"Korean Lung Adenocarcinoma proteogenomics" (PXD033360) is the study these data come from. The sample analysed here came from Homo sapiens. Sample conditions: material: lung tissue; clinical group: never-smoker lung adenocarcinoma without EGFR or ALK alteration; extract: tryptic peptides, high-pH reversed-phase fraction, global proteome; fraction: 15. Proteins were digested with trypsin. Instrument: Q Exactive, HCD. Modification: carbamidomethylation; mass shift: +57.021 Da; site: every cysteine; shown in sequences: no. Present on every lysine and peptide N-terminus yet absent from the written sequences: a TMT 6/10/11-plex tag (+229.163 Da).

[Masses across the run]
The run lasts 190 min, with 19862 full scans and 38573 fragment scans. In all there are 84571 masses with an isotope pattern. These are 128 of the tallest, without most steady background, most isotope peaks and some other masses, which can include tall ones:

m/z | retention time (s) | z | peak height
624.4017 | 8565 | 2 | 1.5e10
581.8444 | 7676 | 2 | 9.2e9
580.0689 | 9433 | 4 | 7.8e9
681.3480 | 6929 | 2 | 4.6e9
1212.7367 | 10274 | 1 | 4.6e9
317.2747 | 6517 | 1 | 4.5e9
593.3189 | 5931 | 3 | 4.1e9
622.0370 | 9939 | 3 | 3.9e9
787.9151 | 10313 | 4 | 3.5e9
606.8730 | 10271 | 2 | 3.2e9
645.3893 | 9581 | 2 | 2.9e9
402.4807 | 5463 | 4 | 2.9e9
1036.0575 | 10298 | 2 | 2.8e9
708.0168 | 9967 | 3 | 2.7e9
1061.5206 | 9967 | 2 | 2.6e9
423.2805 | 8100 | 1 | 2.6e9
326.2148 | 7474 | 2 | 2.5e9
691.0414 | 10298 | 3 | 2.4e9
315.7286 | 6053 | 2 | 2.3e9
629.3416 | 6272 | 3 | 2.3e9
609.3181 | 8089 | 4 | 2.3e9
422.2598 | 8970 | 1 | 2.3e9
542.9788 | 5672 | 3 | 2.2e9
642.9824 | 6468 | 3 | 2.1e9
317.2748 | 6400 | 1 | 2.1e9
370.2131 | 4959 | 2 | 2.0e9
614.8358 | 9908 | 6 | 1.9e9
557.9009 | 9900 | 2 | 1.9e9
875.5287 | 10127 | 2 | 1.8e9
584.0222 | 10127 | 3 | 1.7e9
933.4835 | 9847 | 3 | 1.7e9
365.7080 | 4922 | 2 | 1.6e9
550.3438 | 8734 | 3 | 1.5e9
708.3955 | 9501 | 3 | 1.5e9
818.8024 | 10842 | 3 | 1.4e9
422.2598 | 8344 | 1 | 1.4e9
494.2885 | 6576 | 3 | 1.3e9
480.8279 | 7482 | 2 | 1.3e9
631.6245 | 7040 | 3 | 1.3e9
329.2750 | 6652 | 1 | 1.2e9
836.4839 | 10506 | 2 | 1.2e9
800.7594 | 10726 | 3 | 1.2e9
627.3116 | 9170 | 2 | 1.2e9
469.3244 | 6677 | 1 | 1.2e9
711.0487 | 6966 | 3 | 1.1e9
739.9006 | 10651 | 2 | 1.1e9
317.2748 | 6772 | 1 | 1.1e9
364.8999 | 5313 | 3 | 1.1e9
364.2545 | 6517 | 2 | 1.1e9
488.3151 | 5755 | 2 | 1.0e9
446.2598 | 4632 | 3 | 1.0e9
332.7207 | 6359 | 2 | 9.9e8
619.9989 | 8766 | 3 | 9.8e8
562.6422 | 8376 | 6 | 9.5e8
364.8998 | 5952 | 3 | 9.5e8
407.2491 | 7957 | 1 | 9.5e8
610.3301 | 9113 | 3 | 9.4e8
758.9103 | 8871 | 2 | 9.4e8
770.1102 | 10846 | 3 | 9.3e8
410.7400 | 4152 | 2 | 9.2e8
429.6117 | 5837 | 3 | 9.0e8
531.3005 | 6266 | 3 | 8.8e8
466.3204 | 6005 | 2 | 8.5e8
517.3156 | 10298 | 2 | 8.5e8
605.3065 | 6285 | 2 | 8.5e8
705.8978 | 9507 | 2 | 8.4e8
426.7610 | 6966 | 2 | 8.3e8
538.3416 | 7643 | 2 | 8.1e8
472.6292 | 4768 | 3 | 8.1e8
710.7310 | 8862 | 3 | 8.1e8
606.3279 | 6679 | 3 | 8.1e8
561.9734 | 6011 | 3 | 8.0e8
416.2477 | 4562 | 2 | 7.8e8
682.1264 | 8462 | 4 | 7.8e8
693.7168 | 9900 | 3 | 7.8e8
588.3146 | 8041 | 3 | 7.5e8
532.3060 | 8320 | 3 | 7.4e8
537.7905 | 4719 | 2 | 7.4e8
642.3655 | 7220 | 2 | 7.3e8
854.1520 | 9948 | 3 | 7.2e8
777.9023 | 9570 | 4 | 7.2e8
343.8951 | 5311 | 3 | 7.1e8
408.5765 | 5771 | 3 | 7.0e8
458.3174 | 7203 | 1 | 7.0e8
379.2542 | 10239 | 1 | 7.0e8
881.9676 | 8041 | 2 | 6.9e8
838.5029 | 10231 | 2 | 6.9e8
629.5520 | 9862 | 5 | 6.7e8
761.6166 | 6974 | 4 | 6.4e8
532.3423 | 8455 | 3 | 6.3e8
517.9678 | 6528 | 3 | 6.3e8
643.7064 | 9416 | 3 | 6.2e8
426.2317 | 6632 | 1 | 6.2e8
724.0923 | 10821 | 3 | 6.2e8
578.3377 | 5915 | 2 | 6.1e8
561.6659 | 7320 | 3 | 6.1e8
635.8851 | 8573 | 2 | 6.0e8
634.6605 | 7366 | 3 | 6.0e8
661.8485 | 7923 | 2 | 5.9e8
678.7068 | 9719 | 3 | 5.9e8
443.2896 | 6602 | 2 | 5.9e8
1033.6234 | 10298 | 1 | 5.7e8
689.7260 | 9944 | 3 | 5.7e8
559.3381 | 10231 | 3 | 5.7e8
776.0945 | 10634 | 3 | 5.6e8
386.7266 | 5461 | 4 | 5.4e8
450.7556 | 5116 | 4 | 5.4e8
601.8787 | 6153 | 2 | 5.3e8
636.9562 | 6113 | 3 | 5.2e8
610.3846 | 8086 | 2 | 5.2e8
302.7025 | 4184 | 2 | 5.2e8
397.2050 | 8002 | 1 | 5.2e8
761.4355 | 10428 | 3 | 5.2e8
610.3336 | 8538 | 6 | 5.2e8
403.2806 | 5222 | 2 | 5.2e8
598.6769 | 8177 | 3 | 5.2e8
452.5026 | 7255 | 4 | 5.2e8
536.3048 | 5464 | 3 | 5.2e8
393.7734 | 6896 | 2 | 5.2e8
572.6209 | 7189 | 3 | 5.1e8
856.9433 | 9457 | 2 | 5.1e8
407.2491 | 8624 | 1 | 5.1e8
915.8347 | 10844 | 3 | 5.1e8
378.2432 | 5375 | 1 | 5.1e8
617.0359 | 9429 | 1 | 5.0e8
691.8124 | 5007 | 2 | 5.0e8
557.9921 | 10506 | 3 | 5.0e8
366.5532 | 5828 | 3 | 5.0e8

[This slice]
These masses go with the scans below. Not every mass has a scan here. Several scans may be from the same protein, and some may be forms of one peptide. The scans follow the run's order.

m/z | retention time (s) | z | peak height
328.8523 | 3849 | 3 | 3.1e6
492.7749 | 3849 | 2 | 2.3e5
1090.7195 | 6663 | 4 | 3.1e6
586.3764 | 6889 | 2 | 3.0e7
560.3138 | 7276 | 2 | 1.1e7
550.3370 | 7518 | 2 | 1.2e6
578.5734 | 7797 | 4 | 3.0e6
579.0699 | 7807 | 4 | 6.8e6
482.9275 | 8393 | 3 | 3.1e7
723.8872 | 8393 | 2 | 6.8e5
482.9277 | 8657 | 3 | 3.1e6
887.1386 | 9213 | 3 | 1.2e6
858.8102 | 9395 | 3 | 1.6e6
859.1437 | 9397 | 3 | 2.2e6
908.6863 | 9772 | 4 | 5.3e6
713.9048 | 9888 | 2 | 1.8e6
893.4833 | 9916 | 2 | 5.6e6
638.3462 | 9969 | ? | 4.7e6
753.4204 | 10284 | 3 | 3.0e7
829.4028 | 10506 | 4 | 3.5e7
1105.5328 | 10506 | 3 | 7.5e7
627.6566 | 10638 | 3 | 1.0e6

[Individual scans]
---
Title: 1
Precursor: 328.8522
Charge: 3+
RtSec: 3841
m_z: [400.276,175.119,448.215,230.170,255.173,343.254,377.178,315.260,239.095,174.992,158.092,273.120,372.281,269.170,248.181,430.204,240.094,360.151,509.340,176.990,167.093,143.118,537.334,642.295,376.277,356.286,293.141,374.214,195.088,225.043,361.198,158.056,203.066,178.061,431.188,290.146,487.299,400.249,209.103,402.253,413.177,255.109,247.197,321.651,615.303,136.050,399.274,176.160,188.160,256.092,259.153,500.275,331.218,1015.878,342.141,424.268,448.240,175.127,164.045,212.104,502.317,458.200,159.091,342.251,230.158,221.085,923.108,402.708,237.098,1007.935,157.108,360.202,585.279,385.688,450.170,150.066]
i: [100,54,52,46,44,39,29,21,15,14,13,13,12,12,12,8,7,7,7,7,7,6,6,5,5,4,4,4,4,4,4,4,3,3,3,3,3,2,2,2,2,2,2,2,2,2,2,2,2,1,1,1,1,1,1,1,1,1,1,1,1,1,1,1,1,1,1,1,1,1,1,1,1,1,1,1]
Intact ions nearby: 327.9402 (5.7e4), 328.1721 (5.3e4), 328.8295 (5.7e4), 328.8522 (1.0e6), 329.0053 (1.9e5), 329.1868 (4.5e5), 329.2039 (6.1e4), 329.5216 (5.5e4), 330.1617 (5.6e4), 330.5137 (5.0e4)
Peak labels: 175.12 y1+ +R, 290.15 y2+ +D, 377.18 y3+ +S, 448.22 y4+ +A, 585.28 y5+ +H, 293.14 y5++, 642.30 y6+ +G, 321.65 y6++, 343.25 b1+ +L, 400.28 b2+ +G, 537.33 b3+ +H, 269.17 b3++, 157.11 y1-H2O+, 158.09 y1-NH3+, 273.12 y2-NH3+, 360.15 y3-NH3+, 430.20 y4-H2O+, 431.19 y4-NH3+, 315.26 a1+, 372.28 a2+, 509.34 a3+, 167.09 GH-CO internal, 195.09 GH internal, 203.07 SD internal, 209.10 HA internal, 230.17 whole tag
First choice: LGHASDR
ID confidence: confident, 99%
Protein: Transketolase (TKT, P29401)

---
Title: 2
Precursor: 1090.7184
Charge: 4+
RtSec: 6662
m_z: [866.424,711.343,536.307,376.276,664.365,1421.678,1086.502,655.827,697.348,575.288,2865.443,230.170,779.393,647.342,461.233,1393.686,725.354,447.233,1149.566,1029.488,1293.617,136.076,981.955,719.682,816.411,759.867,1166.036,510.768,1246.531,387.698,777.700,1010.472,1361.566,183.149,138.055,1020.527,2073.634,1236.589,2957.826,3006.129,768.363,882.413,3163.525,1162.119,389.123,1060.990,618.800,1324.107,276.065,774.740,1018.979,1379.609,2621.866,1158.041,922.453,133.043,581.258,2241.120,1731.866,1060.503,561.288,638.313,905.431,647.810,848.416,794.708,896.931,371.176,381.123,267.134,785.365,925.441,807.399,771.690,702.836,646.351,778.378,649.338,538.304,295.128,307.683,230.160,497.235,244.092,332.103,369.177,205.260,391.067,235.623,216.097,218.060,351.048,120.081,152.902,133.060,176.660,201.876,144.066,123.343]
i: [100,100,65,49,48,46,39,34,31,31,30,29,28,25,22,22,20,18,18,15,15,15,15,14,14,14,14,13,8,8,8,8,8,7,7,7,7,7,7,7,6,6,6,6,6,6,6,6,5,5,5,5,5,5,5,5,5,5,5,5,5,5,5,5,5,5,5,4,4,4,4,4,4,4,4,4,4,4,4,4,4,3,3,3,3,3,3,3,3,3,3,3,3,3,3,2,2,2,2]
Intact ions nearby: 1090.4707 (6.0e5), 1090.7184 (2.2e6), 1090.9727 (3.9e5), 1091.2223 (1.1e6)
Peak labels: 376.28 y1+ +K, 536.31 y2+ +C, 664.37 y3+ +Q, 779.39 y4+ +D, 866.42 y5+ +S, 1029.49 y6+ +Y, 1086.50 y7+ +G, 1246.53 y8+ +C, 1361.57 y9+ +D, 307.68 b3++ +RNN, 387.70 b4++ +C, 461.23 b5++ +F, 1020.53 b6+ +V, 510.77 b6++, 1149.57 b7+ +E, 575.29 b7++, 1236.59 b8+ +S, 618.80 b8++, 1293.62 b9+ +G, 1421.68 b10+ +Q, 711.34 b10++, 759.87 b11++ +P, 816.41 b12++ +I, 981.96 b15++ +CGN, 1010.47 b16++ +G, 646.35 y3-H2O+, 647.34 y3-NH3+, 848.42 y5-H2O+, 638.31 b9-H2O++, 702.84 b10-NH3++, 807.40 b12-H2O++, 1393.69 a10+, 216.10 DQ-CO internal, 218.06 CG internal, 244.09 DQ internal, 276.07 CD internal, 332.10 CGN internal, 371.18 PIC internal, 381.12 CGY internal, 389.12 NNC internal, 120.08 F immonium, 133.04 C(cam) immonium, 136.08 Y immonium, 230.17 whole tag
First choice: RNNCFVESGQPICGNGM(+15.99)VEQGEECDCGYSDQCK as its M+1 isotope
ID confidence: confident, 98%
Protein: Disintegrin and metalloproteinase domain-containing protein 10 (ADAM10, O14672)

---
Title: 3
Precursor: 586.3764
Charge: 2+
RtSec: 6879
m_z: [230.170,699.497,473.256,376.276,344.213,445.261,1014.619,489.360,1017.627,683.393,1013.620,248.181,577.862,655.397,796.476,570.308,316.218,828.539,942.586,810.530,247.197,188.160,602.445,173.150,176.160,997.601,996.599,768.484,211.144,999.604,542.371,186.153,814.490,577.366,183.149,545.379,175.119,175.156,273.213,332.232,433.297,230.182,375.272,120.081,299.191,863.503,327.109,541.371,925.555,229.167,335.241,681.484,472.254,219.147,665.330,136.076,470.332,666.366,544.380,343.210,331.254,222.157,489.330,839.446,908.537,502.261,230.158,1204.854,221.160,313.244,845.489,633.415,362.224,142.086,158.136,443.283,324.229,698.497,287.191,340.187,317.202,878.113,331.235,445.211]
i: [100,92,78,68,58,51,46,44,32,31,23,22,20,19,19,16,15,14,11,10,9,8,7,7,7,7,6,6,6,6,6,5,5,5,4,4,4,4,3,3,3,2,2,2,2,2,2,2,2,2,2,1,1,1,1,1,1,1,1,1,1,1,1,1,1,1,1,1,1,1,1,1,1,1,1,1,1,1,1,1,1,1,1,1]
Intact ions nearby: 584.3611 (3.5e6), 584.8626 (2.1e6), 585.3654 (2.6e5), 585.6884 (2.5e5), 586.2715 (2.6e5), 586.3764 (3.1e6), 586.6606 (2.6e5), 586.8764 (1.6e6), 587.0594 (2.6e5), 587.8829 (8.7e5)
Peak labels: 376.28 y1+ +K, 489.36 y2+ +L, 602.45 y3+ +L, 699.50 y4+ +P, 828.54 y5+ +E, 443.28 y6++ +G, 287.19 b1+ +G, 344.21 b2+ +G, 473.26 b3+ +E, 570.31 b4+ +P, 683.39 b5+ +L, 796.48 b6+ +L, 681.48 y4-H2O+, 810.53 y5-H2O+, 316.22 a2+, 445.26 a3+, 655.40 a5+, 768.48 a6+, 577.37 precursor-H2O++, 577.86 precursor-NH3++, 183.15 PL-CO internal, 211.14 PL internal, 324.23 PLL internal, 340.19 EPL internal, 230.17 whole tag
First choice: GGEPLLK
ID confidence: confident, 99%
Protein: Neprilysin (MME, P08473)

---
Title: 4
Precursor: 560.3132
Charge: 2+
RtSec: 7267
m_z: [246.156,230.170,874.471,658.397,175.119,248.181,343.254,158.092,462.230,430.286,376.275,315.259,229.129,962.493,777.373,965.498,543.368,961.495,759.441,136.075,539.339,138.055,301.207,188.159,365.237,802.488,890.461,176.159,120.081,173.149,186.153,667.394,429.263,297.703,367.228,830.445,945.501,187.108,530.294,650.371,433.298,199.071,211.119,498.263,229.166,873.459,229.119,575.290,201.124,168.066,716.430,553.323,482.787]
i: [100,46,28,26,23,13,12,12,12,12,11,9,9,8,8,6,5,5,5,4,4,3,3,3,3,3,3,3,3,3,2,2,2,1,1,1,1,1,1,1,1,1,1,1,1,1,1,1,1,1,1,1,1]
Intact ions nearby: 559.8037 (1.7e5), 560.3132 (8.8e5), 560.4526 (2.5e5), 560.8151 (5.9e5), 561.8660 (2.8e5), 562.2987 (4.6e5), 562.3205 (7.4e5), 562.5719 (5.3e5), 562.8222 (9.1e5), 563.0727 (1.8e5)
Peak labels: 175.12 y1+ +R, 246.16 y2+ +A, 462.23 y4+ +TD, 777.37 y7+ +SLD, 343.25 b1+ +L, 430.29 b2+ +S, 543.37 b3+ +L, 658.40 b4+ +D, 759.44 b5+ +T, 874.47 b6+ +D, 945.50 b7+ +A, 158.09 y1-NH3+, 229.13 y2-NH3+, 315.26 a1+, 201.12 SL internal, 229.12 LD internal, 230.17 whole tag
First choice: LSLDTDAR
ID confidence: confident, 99%
Protein: SAFB-like transcription modulator (SLTM, Q9NWH9)

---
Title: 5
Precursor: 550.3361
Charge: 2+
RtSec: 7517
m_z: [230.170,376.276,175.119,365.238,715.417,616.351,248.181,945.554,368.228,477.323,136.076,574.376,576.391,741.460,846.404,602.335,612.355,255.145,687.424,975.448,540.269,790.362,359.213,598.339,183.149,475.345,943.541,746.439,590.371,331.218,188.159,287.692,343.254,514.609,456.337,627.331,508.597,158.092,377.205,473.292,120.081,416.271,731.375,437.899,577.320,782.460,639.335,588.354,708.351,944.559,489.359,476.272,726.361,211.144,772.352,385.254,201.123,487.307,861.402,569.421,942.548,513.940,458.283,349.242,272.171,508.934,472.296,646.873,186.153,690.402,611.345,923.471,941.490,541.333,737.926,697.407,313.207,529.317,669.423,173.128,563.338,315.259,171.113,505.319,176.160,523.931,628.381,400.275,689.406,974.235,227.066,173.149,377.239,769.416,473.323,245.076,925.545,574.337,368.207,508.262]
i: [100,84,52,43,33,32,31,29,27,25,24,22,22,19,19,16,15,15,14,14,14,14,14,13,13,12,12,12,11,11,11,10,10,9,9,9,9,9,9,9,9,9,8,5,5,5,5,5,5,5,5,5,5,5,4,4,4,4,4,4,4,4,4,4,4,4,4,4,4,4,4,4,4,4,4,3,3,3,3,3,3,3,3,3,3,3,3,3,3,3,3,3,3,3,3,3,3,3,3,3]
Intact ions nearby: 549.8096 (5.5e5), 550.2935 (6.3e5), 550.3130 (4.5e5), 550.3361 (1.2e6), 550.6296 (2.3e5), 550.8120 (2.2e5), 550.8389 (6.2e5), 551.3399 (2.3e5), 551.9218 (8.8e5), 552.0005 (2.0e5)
Peak labels: 175.12 y1+ +R, 385.25 y3+ +PL, 628.38 y6+ +GSV, 741.46 y7+ +L, 359.21 b1+ +E, 472.30 b2+ +L, 529.32 b3+ +G, 616.35 b4+ +S, 715.42 b5+ +V, 925.55 b7+ +PL, 158.09 y1-NH3+, 368.23 y3-NH3+, 611.35 y6-NH3+, 598.34 b4-H2O+, 697.41 b5-H2O+, 331.22 a1+, 588.35 a4+, 687.42 a5+, 541.33 precursor-H2O++, 230.17 whole tag
First choice: ELGSVPLR
ID confidence: probable, 95%
Protein: Methenyltetrahydrofolate synthase domain-containing protein (MTHFSD, Q2M296)

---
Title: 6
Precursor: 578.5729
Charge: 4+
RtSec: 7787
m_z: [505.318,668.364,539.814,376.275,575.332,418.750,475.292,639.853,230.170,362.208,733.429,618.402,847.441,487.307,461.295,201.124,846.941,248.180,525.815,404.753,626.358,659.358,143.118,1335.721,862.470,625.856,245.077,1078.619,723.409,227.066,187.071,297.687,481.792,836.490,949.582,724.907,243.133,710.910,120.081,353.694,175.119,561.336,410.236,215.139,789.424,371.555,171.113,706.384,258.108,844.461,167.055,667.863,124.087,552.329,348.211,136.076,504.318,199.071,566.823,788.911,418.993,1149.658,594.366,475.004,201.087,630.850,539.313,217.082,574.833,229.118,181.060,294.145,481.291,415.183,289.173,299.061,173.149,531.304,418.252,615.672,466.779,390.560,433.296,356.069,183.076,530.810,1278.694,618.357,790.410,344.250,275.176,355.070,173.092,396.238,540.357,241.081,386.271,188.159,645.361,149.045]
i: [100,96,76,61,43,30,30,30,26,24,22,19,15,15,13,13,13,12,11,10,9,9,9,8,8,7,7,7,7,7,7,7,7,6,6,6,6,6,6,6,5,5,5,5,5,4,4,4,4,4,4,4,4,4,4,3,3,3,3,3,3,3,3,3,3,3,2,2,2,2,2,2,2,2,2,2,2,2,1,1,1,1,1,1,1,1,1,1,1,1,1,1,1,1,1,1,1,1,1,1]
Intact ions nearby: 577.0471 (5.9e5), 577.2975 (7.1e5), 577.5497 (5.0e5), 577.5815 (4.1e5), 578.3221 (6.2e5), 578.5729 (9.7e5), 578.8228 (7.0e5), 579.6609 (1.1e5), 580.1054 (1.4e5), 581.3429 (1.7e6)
Peak labels: 376.28 y1+ +K, 505.32 y2+ +E, 618.40 y3+ +I, 733.43 y4+ +D, 862.47 y5+ +E, 386.27 b1+ +R, 594.37 b3+ +AH, 297.69 b3++, 723.41 b4+ +E, 362.21 b4++, 836.49 b5+ +L, 418.75 b5++, 949.58 b6+ +I, 475.29 b6++, 1078.62 b7+ +E, 539.81 b7++, 1149.66 b8+ +A, 575.33 b8++, 1278.69 b9+ +E, 639.85 b9++, 1335.72 b10+ +G, 668.36 b10++, 724.91 b11++ +I, 789.42 b12++ +E, 846.94 b13++ +D, 487.31 y2-H2O+, 844.46 y5-H2O+, 289.17 b3-NH3++, 706.38 b4-NH3+, 353.69 b4-NH3++, 410.24 b5-NH3++, 466.78 b6-NH3++, 530.81 b7-H2O++, 531.30 b7-NH3++, 566.82 b8-NH3++, 630.85 b9-H2O++, 659.36 b10-H2O++, 143.12 GI-CO internal, 171.11 GI internal, 173.09 EA-CO internal, 183.08 EA-H2O internal, 187.07 EG internal, 201.09 EA internal, 201.12 DI-CO internal, 215.14 EL-CO internal, 217.08 ED-CO internal, 227.07 ED-H2O internal, 229.12 DI internal, 243.13 EL internal, 245.08 ED internal, 258.11 AEG internal, 415.18 GIED internal, 230.17 whole tag, 847.44 b13++ M+1
First choice: RAHELIEAEGIEDIEK as its M+1 isotope
ID confidence: confident, 99%
Protein: SAFB-like transcription modulator (SLTM, Q9NWH9)

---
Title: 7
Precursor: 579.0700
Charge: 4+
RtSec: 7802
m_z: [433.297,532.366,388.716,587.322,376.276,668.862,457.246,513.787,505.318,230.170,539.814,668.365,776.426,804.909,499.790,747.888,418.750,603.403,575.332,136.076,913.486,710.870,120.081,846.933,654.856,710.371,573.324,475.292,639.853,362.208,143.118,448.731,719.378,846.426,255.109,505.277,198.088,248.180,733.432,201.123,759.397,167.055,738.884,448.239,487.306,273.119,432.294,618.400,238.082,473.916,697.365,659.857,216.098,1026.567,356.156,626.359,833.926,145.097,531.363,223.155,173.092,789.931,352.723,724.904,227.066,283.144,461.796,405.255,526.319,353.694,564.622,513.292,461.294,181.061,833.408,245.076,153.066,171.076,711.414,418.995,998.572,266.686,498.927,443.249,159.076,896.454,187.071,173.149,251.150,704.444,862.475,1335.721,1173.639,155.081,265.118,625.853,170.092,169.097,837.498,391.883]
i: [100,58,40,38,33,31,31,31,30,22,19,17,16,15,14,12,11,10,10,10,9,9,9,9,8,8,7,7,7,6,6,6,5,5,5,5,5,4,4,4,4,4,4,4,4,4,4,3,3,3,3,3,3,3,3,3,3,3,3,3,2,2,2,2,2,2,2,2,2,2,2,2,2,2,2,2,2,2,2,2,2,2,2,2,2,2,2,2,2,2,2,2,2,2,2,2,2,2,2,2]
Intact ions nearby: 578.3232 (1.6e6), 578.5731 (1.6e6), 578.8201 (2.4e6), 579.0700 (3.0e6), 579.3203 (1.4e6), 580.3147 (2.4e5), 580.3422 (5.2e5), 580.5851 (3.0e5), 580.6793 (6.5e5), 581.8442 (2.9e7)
Peak labels: 376.28 y1+ +K, 505.32 y2+ +E, 618.40 y3+ +I, 733.43 y4+ +D, 862.48 y5+ +E, 362.21 b4++, 418.75 b5++ +L, 475.29 b6++ +I, 539.81 b7++ +E, 575.33 b8++ +A, 639.85 b9++ +E, 1335.72 b10+ +G, 668.37 b10++, 724.90 b11++ +I, 846.93 b13++ +ED, 487.31 y2-H2O+, 353.69 b4-NH3++, 659.86 b10-NH3++, 230.17 whole tag, 668.86 b10++ M+1
First choice: RAHELIEAEGIEDIEK as its M+3 isotope
ID confidence: probable, 90%
Protein: SAFB-like transcription modulator (SLTM, Q9NWH9)
Likely also present: QRFDHIFYTGNTAVGK, charge 4, m/z 578.82; its peaks: 433.30 y2+, 532.37 y3+, 603.40 y4+, 776.43 b4+, 913.49 b5+, 1026.57 b6+, 1173.64 b7+

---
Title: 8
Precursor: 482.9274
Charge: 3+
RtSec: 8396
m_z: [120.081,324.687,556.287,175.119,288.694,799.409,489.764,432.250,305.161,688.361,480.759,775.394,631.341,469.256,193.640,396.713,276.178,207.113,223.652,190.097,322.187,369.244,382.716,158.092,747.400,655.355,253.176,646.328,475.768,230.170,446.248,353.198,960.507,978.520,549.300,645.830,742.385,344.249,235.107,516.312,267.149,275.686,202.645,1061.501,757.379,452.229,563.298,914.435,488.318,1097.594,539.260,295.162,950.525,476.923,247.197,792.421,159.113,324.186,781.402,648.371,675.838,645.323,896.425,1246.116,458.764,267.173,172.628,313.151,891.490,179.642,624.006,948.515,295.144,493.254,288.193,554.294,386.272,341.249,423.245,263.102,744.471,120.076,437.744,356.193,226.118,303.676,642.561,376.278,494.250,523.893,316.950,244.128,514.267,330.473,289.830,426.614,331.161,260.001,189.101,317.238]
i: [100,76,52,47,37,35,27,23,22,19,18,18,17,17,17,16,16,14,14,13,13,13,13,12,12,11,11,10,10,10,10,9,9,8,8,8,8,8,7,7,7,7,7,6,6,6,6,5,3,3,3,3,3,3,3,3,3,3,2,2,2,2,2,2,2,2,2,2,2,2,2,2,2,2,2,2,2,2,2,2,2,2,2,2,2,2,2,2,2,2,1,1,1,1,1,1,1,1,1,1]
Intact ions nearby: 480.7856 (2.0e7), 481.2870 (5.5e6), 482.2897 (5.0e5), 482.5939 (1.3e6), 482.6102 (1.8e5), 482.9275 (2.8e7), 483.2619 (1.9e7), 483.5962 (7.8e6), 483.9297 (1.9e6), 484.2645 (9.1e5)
Peak labels: 175.12 y1+ +R, 322.19 y2+ +F, 469.26 y3+ +F, 556.29 y4+ +S, 655.36 y5+ +V, 742.39 y6+ +S, 799.41 y7+ +G, 914.44 y8+ +N(+0.98), 1061.50 y9+ +F, 386.27 b1+ +R, 193.64 b1++, 267.17 b2++ +F, 648.37 b3+ +N(+0.98), 324.69 b3++, 353.20 b4++ +G, 792.42 b5+ +S, 396.71 b5++, 891.49 b6+ +V, 446.25 b6++, 978.52 b7+ +S, 489.76 b7++, 563.30 b8++ +F, 158.09 y1-NH3+, 305.16 y2-NH3+, 452.23 y3-NH3+, 539.26 y4-NH3+, 781.40 y7-H2O+, 896.43 y8-H2O+, 516.31 b2-NH3+, 631.34 b3-NH3+, 688.36 b4-NH3+, 775.39 b5-NH3+, 960.51 b7-H2O+, 480.76 b7-H2O++, 554.29 b8-H2O++, 950.53 a7+, 476.92 precursor-H2O+++, 207.11 SF-CO internal, 226.12 GSV-H2O internal, 235.11 SF internal, 244.13 GSV internal, 263.10 FN(+0.98) internal, 267.15 FF-CO internal, 295.14 FF internal, 331.16 GSVS internal, 120.08 F immonium, 230.17 whole tag
First choice: RFN(+0.98)GSVSFFR
ID confidence: confident, 99%
Protein: Microfibril-associated glycoprotein 4 (MFAP4, P55083)

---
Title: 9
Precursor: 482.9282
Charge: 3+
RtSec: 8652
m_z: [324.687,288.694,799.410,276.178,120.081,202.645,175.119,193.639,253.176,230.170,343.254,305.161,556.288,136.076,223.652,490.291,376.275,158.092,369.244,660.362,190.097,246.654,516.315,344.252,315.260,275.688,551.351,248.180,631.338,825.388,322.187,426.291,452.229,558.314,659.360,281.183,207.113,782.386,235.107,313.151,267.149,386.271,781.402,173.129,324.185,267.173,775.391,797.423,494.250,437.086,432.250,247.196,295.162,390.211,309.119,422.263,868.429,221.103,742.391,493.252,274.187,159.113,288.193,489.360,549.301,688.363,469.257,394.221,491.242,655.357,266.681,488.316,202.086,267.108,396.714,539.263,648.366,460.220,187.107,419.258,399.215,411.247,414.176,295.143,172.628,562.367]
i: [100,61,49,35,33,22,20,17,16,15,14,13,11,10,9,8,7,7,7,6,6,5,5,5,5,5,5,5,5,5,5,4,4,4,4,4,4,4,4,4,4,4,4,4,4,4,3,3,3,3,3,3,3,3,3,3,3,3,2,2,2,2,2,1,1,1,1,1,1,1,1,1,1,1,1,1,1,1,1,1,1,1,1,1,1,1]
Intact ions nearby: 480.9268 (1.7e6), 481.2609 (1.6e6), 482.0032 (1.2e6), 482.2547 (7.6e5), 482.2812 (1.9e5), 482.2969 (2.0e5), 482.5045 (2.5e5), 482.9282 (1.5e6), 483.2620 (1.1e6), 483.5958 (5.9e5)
Same precursor as scan 8, but 4 min later. The peaks in common include scan 8's b5++, y1+, y2+, y3+, y4+, y5+, y6+ and y7+.
Peak labels: 175.12 y1+ +R, 322.19 y2+ +F, 469.26 y3+ +F, 556.29 y4+ +S, 655.36 y5+ +V, 742.39 y6+ +S, 799.41 y7+ +G, 386.27 b1+ +R, 193.64 b1++, 267.17 b2++ +F, 648.37 b3+ +N(+0.98), 324.69 b3++, 396.71 b5++ +GS, 158.09 y1-NH3+, 305.16 y2-NH3+, 452.23 y3-NH3+, 539.26 y4-NH3+, 781.40 y7-H2O+, 782.39 y7-NH3+, 516.32 b2-NH3+, 631.34 b3-NH3+, 688.36 b4-NH3+, 775.39 b5-NH3+, 159.11 SV-CO internal, 187.11 SV internal, 207.11 SF-CO internal, 235.11 SF internal, 267.15 FF-CO internal, 295.14 FF internal, 120.08 F immonium, 230.17 whole tag
First choice: RFN(+0.98)GSVSFFR
ID confidence: confident, 99%
Protein: Microfibril-associated glycoprotein 4 (MFAP4, P55083)

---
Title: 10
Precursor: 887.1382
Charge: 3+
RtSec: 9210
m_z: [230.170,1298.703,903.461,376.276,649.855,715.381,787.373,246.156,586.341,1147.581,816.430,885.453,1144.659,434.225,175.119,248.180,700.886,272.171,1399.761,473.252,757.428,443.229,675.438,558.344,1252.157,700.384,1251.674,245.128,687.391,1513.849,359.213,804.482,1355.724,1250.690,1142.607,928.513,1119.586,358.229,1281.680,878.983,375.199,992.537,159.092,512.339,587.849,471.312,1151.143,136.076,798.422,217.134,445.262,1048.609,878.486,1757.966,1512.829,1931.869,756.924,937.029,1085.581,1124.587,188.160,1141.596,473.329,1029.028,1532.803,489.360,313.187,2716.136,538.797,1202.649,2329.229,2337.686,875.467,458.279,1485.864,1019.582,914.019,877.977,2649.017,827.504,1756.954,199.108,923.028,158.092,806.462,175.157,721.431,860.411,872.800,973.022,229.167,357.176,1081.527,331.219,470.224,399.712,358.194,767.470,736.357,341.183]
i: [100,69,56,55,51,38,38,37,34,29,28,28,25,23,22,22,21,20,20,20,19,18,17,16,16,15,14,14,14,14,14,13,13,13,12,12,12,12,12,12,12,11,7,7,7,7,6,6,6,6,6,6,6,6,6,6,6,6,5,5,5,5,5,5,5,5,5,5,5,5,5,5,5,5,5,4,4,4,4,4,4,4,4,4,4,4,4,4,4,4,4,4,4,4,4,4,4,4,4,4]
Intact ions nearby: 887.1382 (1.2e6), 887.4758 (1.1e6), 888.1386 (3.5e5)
Peak labels: 175.12 y1+ +R, 246.16 y2+ +A, 375.20 y3+ +E, 787.37 y6+ +PWE, 1298.70 y9+ +PGK, 649.86 y9++, 1399.76 y10+ +T, 700.38 y10++, 1512.83 y11+ +I, 756.92 y11++, 1756.95 y13+ +PF, 878.98 y13++, 973.02 y15++ +TS, 359.21 b1+ +E, 473.25 b2+ +N, 586.34 b3+ +L, 715.38 b4+ +E, 816.43 b5+ +T, 903.46 b6+ +S, 1147.58 b8+ +PF, 937.03 b13++, 158.09 y1-NH3+, 1281.68 y9-NH3+, 1029.03 y16-NH3++, 1085.58 y17-NH3++, 798.42 b5-H2O+, 885.45 b6-H2O+, 928.51 b13-NH3++, 331.22 a1+, 445.26 a2+, 558.34 a3+, 687.39 a4+, 875.47 a6+, 1119.59 a8+, 199.11 TP internal, 217.13 PF-CO internal, 245.13 PF internal, 357.18 NLE internal, 512.34 PGK internal, 159.09 W immonium, 230.17 whole tag, 700.89 y10++ M+1, 1757.97 y13+ M+1
First choice: ENLETSPFITPGKPWEEAR
ID confidence: confident, 99%
Protein: Rho GTPase-activating protein 35 (ARHGAP35, Q9NRY4)

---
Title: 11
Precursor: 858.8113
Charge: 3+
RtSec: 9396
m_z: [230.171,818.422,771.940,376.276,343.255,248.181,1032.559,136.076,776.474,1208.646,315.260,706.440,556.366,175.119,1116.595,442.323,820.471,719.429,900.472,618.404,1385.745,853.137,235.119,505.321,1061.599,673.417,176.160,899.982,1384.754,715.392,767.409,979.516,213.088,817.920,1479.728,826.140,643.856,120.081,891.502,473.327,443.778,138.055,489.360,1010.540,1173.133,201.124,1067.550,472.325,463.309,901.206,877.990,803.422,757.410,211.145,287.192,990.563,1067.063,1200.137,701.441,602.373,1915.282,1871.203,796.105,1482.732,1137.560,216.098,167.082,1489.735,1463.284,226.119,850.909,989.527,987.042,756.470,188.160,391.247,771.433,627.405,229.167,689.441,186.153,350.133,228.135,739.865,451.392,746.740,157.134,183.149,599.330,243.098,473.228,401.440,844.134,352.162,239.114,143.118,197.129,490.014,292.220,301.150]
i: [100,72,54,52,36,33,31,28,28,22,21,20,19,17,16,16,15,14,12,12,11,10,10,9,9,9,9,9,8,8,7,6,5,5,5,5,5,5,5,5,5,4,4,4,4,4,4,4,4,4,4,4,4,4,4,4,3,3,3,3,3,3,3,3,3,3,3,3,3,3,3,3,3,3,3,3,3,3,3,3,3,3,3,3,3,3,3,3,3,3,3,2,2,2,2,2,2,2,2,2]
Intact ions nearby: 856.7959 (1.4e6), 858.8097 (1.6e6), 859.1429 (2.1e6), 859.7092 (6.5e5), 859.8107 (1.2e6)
Peak labels: 376.28 y1+ +K, 505.32 y2+ +E, 618.40 y3+ +I, 689.44 y4+ +A, 776.47 y5+ +S, 891.50 y6+ +D, 990.56 y7+ +V, 1061.60 y8+ +A, 715.39 y11++ +PRD, 771.94 y12++ +L, 877.99 y14++ +PD, 1067.06 y17++ +NYT, 1116.60 y18++ +V, 343.26 b1+ +I, 442.32 b2+ +V, 556.37 b3+ +N, 719.43 b4+ +Y, 820.47 b5+ +T, 1032.56 b7+ +PD, 757.41 b11++, 899.98 b14++ +AVD, 315.26 a1+, 853.14 precursor-NH3+++, 183.15 LP-CO internal, 211.15 LP internal, 213.09 PD internal, 136.08 Y immonium, 230.17 whole tag
First choice: IVNYTPDLPRDAVDSAIEK
ID confidence: confident, 99%
Protein: Stromelysin-2 (MMP10, P09238)

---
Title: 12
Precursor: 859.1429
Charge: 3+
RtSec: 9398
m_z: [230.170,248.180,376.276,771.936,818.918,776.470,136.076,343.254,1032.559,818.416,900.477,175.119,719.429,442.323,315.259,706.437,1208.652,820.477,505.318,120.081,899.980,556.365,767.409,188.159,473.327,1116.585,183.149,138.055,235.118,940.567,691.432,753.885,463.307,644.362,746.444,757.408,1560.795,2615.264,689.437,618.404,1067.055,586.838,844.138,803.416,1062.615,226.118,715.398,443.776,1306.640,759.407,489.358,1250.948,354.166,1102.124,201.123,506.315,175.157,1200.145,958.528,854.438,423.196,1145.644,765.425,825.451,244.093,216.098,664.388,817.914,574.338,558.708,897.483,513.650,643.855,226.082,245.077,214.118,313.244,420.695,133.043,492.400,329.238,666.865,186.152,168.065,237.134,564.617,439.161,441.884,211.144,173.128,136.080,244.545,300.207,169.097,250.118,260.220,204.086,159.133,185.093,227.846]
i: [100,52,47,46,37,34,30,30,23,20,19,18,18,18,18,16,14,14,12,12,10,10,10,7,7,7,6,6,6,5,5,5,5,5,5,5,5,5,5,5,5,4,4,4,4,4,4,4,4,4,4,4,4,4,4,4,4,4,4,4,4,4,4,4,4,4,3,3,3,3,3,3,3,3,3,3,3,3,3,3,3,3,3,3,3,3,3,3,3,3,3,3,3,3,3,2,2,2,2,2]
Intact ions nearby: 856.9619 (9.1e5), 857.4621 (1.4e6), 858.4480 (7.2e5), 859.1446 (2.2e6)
Peak labels: 376.28 y1+ +K, 505.32 y2+ +E, 618.40 y3+ +I, 689.44 y4+ +A, 776.47 y5+ +S, 666.87 y10++, 715.40 y11++ +P, 771.94 y12++ +L, 1067.06 y17++, 1116.59 y18++ +V, 343.25 b1+ +I, 442.32 b2+ +V, 556.37 b3+ +N, 719.43 b4+ +Y, 820.48 b5+ +T, 1032.56 b7+ +PD, 1145.64 b8+ +L, 757.41 b11++ +PRD, 899.98 b14++ +AVD, 315.26 a1+, 691.43 a4+, 136.08 Y immonium, 230.17 whole tag, 900.48 b14++ M+1
First choice: IVNYTPDLPRDAVDSAIEK as its M+1 isotope
ID confidence: confident, 99%
Protein: Stromelysin-2 (MMP10, P09238)

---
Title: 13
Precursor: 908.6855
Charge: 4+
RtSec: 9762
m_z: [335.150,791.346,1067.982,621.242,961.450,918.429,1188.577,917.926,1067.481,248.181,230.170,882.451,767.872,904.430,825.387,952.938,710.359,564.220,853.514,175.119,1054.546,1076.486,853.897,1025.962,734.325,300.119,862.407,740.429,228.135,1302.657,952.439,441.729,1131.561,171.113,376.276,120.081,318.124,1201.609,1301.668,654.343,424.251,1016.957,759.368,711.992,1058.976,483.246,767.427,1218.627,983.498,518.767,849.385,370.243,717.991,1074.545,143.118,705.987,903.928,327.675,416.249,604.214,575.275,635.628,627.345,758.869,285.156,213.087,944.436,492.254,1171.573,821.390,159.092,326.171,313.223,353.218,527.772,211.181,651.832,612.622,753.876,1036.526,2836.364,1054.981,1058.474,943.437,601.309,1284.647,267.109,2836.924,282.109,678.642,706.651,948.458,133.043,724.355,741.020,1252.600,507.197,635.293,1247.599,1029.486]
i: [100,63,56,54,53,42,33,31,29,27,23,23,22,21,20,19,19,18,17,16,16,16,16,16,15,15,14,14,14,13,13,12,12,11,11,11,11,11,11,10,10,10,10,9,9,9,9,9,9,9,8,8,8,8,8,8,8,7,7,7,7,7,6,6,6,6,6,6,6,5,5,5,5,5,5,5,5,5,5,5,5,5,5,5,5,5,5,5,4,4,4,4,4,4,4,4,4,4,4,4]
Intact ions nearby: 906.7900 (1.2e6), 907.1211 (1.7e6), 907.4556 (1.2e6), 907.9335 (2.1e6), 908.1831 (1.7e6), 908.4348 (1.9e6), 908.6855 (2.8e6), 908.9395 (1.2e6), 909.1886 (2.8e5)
Peak labels: 175.12 y1+ +R, 335.15 y2+ +C, 507.20 y4+ +GD, 564.22 y5+ +G, 621.24 y6+ +G, 734.33 y7+ +L, 791.35 y8+ +G, 904.43 y9+ +L, 961.45 y10+ +G, 1074.55 y11+ +L, 1131.56 y12+ +G, 1188.58 y13+ +G, 1301.67 y14+ +L, 424.25 b2+ +GH, 654.34 b4+ +TE, 327.68 b4++, 767.43 b5+ +L, 882.45 b6+ +D, 441.73 b6++, 983.50 b7+ +T, 492.25 b7++, 1054.55 b8+ +A, 527.77 b8++, 1201.61 b9+ +F, 601.31 b9++, 318.12 y2-NH3+, 604.21 y6-NH3+, 943.44 y10-H2O+, 944.44 y10-NH3+, 1284.65 y14-NH3+, 483.25 b7-H2O++, 1036.53 b8-H2O+, 518.77 b8-H2O++, 903.93 precursor-NH3++++, 143.12 LG-CO internal, 171.11 LG internal, 228.14 LGG internal, 285.16 GGLG internal, 120.08 F immonium, 133.04 C(cam) immonium, 230.17 whole tag
First choice: GHTELDTAFM(+15.99)YSDGQSETILGGLGLGLGGGDCR as its M+2 isotope
ID confidence: confident, 98%
Protein: Aflatoxin B1 aldehyde reductase member 2 (AKR7A2, O43488)

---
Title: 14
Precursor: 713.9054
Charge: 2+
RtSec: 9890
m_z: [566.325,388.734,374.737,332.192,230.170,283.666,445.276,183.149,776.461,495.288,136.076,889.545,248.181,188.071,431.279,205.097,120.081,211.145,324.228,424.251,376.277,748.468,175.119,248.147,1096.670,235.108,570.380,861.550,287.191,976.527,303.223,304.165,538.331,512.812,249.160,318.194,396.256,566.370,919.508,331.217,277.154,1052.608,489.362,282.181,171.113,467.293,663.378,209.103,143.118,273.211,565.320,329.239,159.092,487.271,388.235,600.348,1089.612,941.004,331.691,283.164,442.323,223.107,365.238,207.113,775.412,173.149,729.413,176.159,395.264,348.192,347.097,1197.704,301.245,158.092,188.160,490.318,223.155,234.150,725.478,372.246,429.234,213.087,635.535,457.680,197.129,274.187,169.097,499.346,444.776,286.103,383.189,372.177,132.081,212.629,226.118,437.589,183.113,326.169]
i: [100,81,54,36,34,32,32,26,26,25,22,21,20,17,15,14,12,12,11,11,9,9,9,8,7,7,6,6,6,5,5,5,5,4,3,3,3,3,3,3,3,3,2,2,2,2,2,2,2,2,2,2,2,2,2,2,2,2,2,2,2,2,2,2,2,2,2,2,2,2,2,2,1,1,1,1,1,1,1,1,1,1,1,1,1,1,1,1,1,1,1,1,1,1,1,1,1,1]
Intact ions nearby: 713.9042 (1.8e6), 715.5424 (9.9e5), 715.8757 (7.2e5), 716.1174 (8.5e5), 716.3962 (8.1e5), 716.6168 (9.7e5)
Peak labels: 205.10 y1+ +W, 304.17 y2+ +V, 287.19 b1+ +G, 424.25 b2+ +H, 495.29 b3+ +A, 566.33 b4+ +A, 663.38 b5+ +P, 332.19 b5++, 776.46 b6+ +I, 388.73 b6++, 889.55 b7+ +L, 445.28 b7++, 1052.61 b8+ +Y, 396.26 a2+, 467.29 a3+, 538.33 a4+, 748.47 a6+, 861.55 a7+, 143.12 AV-CO internal, 169.10 AP internal, 171.11 AV internal, 183.15 PI-CO internal, 207.11 YA-CO internal, 209.10 HA internal, 211.15 PI internal, 235.11 YA internal, 249.16 LY-CO internal, 277.15 LY internal, 282.18 API internal, 324.23 PIL internal, 348.19 LYA internal, 395.26 APIL internal, 136.08 Y immonium, 159.09 W immonium, 230.17 whole tag
First choice: GHAAPILYAVW
ID confidence: confident, 99%
Protein: Transketolase (TKT, P29401)

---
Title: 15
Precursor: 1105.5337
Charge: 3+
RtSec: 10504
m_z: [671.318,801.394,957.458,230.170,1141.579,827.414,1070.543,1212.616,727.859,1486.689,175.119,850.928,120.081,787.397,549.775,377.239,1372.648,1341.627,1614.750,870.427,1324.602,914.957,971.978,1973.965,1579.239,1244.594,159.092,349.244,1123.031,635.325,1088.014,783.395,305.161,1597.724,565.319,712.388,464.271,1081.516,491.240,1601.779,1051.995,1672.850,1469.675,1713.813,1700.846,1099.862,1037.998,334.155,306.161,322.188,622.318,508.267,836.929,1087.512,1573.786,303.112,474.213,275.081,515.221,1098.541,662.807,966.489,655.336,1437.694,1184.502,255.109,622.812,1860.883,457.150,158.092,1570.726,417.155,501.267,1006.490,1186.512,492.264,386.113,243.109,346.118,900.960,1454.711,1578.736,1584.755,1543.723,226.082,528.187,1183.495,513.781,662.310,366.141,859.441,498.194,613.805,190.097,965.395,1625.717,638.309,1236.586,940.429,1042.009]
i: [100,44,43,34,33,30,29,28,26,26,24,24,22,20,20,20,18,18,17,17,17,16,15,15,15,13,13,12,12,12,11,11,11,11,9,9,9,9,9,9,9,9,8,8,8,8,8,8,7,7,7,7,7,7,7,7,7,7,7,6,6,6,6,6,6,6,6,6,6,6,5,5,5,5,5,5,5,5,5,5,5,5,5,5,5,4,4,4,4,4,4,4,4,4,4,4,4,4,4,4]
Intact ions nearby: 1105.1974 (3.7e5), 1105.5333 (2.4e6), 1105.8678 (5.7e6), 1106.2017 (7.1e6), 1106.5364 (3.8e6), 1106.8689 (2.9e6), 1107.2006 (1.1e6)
Peak labels: 175.12 y1+ +R, 322.19 y2+ +F, 508.27 y3+ +W, 655.34 y4+ +F, 783.40 y6+ +GA, 870.43 y7+ +S, 957.46 y8+ +S, 1070.54 y9+ +L, 1141.58 y10+ +A, 1212.62 y11+ +A, 1372.65 y12+ +C, 1486.69 y13+ +N, 1614.75 y14+ +Q, 1713.81 y15+ +V, 1860.88 y16+ +F, 1973.97 y17+ +L, 1244.59 y21++, 1469.68 y25++, 377.24 b1+ +F, 464.27 b2+ +S, 565.32 b3+ +T, 712.39 b4+ +F, 827.41 b5+ +D, 492.26 b6++ +R, 1098.54 b7+ +D, 549.78 b7++, 613.81 b8++ +Q, 1341.63 b9+ +D, 671.32 b9++, 1454.71 b10+ +L, 727.86 b10++, 1601.78 b11+ +F, 801.39 b11++, 1700.85 b12+ +V, 850.93 b12++, 914.96 b13++ +Q, 971.98 b14++ +N, 1052.00 b15++ +C, 1087.51 b16++ +A, 1123.03 b17++ +A, 158.09 y1-NH3+, 305.16 y2-NH3+, 491.24 y3-NH3+, 638.31 y4-NH3+, 940.43 y8-NH3+, 1597.72 y14-NH3+, 966.49 b6-NH3+, 1081.52 b7-NH3+, 1324.60 b9-NH3+, 662.31 b9-H2O++, 662.81 b9-NH3++, 1437.69 b10-NH3+, 1584.76 b11-NH3+, 349.24 a1+, 1573.79 a11+, 1672.85 a12+, 1099.86 precursor-NH3+++, 243.11 QN internal, 275.08 NC internal, 303.11 CAA internal, 306.16 FW-CO internal, 334.16 FW internal, 346.12 NCA internal, 417.16 NCAA internal, 515.22 DRDQ internal, 120.08 F immonium, 159.09 W immonium, 230.17 whole tag, 1088.01 b16++ M+1
First choice: FSTFDRDQDLFVQNCAALSSGAFWFR
ID confidence: confident, 99%
Protein: Microfibril-associated glycoprotein 4 (MFAP4, P55083)

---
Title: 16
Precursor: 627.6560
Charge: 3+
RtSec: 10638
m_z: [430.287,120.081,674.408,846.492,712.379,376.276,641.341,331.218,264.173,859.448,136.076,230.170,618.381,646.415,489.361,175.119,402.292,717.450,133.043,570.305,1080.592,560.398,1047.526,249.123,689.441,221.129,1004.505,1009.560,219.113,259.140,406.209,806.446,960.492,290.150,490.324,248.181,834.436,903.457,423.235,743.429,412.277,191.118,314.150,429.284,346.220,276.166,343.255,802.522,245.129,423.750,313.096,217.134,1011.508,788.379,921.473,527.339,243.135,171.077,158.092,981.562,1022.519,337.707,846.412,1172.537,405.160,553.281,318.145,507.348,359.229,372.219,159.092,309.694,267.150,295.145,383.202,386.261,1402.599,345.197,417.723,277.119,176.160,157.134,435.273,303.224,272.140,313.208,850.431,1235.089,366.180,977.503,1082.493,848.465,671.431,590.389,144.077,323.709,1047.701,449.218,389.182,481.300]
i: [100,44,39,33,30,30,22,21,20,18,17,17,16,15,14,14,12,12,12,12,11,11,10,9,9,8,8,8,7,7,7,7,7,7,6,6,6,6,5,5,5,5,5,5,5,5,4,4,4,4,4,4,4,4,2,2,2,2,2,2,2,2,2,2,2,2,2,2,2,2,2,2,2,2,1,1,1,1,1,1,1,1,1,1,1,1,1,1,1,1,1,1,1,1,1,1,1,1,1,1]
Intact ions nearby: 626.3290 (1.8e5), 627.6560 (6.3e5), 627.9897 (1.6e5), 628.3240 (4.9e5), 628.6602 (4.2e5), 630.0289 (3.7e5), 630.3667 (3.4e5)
Peak labels: 175.12 y1+ +R, 276.17 y2+ +T, 423.24 y3+ +F, 570.31 y4+ +F, 641.34 y5+ +A, 712.38 y6+ +A, 859.45 y7+ +F, 960.49 y8+ +T, 1047.53 y9+ +S, 331.22 b1+ +T, 430.29 b2+ +V, 527.34 b3+ +P, 674.41 b4+ +F, 834.44 b5+ +C, 921.47 b6+ +S, 1022.52 b7+ +T, 158.09 y1-NH3+, 259.14 y2-NH3+, 406.21 y3-NH3+, 553.28 y4-NH3+, 412.28 b2-H2O+, 903.46 b6-H2O+, 1004.51 b7-H2O+, 303.22 a1+, 402.29 a2+, 646.42 a4+, 806.45 a5+, 191.12 FA-CO internal, 217.13 PF-CO internal, 219.11 FA internal, 221.13 TF-CO internal, 245.13 PF internal, 249.12 TF internal, 267.15 FF-CO internal, 290.15 FAA internal, 295.15 FF internal, 366.18 AFF internal, 405.16 PFC internal, 120.08 F immonium, 133.04 C(cam) immonium, 230.17 whole tag
First choice: TVPFCSTFAAFFTR
ID confidence: confident, 99%
Protein: Transketolase (TKT, P29401)

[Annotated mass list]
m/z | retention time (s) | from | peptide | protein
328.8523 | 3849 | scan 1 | LGHASDR | TKT
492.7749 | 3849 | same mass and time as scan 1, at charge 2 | LGHASDR | TKT
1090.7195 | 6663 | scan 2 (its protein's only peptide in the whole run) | RNNCFVESGQPICGNGM(+15.99)VEQGEECDCGYSDQCK as its M+1 isotope | ADAM10 (rests on one peptide)
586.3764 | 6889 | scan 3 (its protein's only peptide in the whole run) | GGEPLLK | MME (rests on one peptide)
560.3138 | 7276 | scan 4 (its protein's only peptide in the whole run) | LSLDTDAR | SLTM (rests on one peptide)
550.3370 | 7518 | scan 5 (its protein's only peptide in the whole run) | ELGSVPLR | MTHFSD (rests on one peptide)
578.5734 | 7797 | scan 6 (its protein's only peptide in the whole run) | RAHELIEAEGIEDIEK as its M+1 isotope | SLTM (rests on one peptide)
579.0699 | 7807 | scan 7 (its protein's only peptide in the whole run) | RAHELIEAEGIEDIEK as its M+3 isotope | SLTM (rests on one peptide)
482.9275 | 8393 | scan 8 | RFN(+0.98)GSVSFFR | MFAP4
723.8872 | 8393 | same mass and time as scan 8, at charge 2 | RFN(+0.98)GSVSFFR | MFAP4
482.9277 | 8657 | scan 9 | RFN(+0.98)GSVSFFR | MFAP4
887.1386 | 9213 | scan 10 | ENLETSPFITPGKPWEEAR | ARHGAP35
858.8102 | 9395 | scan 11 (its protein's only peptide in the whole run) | IVNYTPDLPRDAVDSAIEK | MMP10 (rests on one peptide)
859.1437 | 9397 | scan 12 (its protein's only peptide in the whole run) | IVNYTPDLPRDAVDSAIEK as its M+1 isotope | MMP10 (rests on one peptide)
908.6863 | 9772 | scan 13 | GHTELDTAFM(+15.99)YSDGQSETILGGLGLGLGGGDCR as its M+2 isotope | AKR7A2
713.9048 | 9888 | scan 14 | GHAAPILYAVW | TKT
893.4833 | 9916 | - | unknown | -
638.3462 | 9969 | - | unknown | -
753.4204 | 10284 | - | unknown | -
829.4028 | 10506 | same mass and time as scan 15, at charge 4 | FSTFDRDQDLFVQNCAALSSGAFWFR | MFAP4
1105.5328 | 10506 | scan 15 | FSTFDRDQDLFVQNCAALSSGAFWFR | MFAP4
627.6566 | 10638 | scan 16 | TVPFCSTFAAFFTR | TKT

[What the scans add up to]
- Scans 1, 14 and 16: 3 peptides of Transketolase (TKT, P29401). These scans cover residues 76-86, 328-334 and 382-395 of its 623 residues.
- Scans 4, 6 and 7: 2 peptides of SAFB-like transcription modulator (SLTM, Q9NWH9). These scans cover residues 150-165 and 747-754 of its 1034 residues.
- Scans 8, 9 and 15: 2 peptides of Microfibril-associated glycoprotein 4 (MFAP4, P55083). These scans cover residues 85-94 and 185-210 of its 255 residues.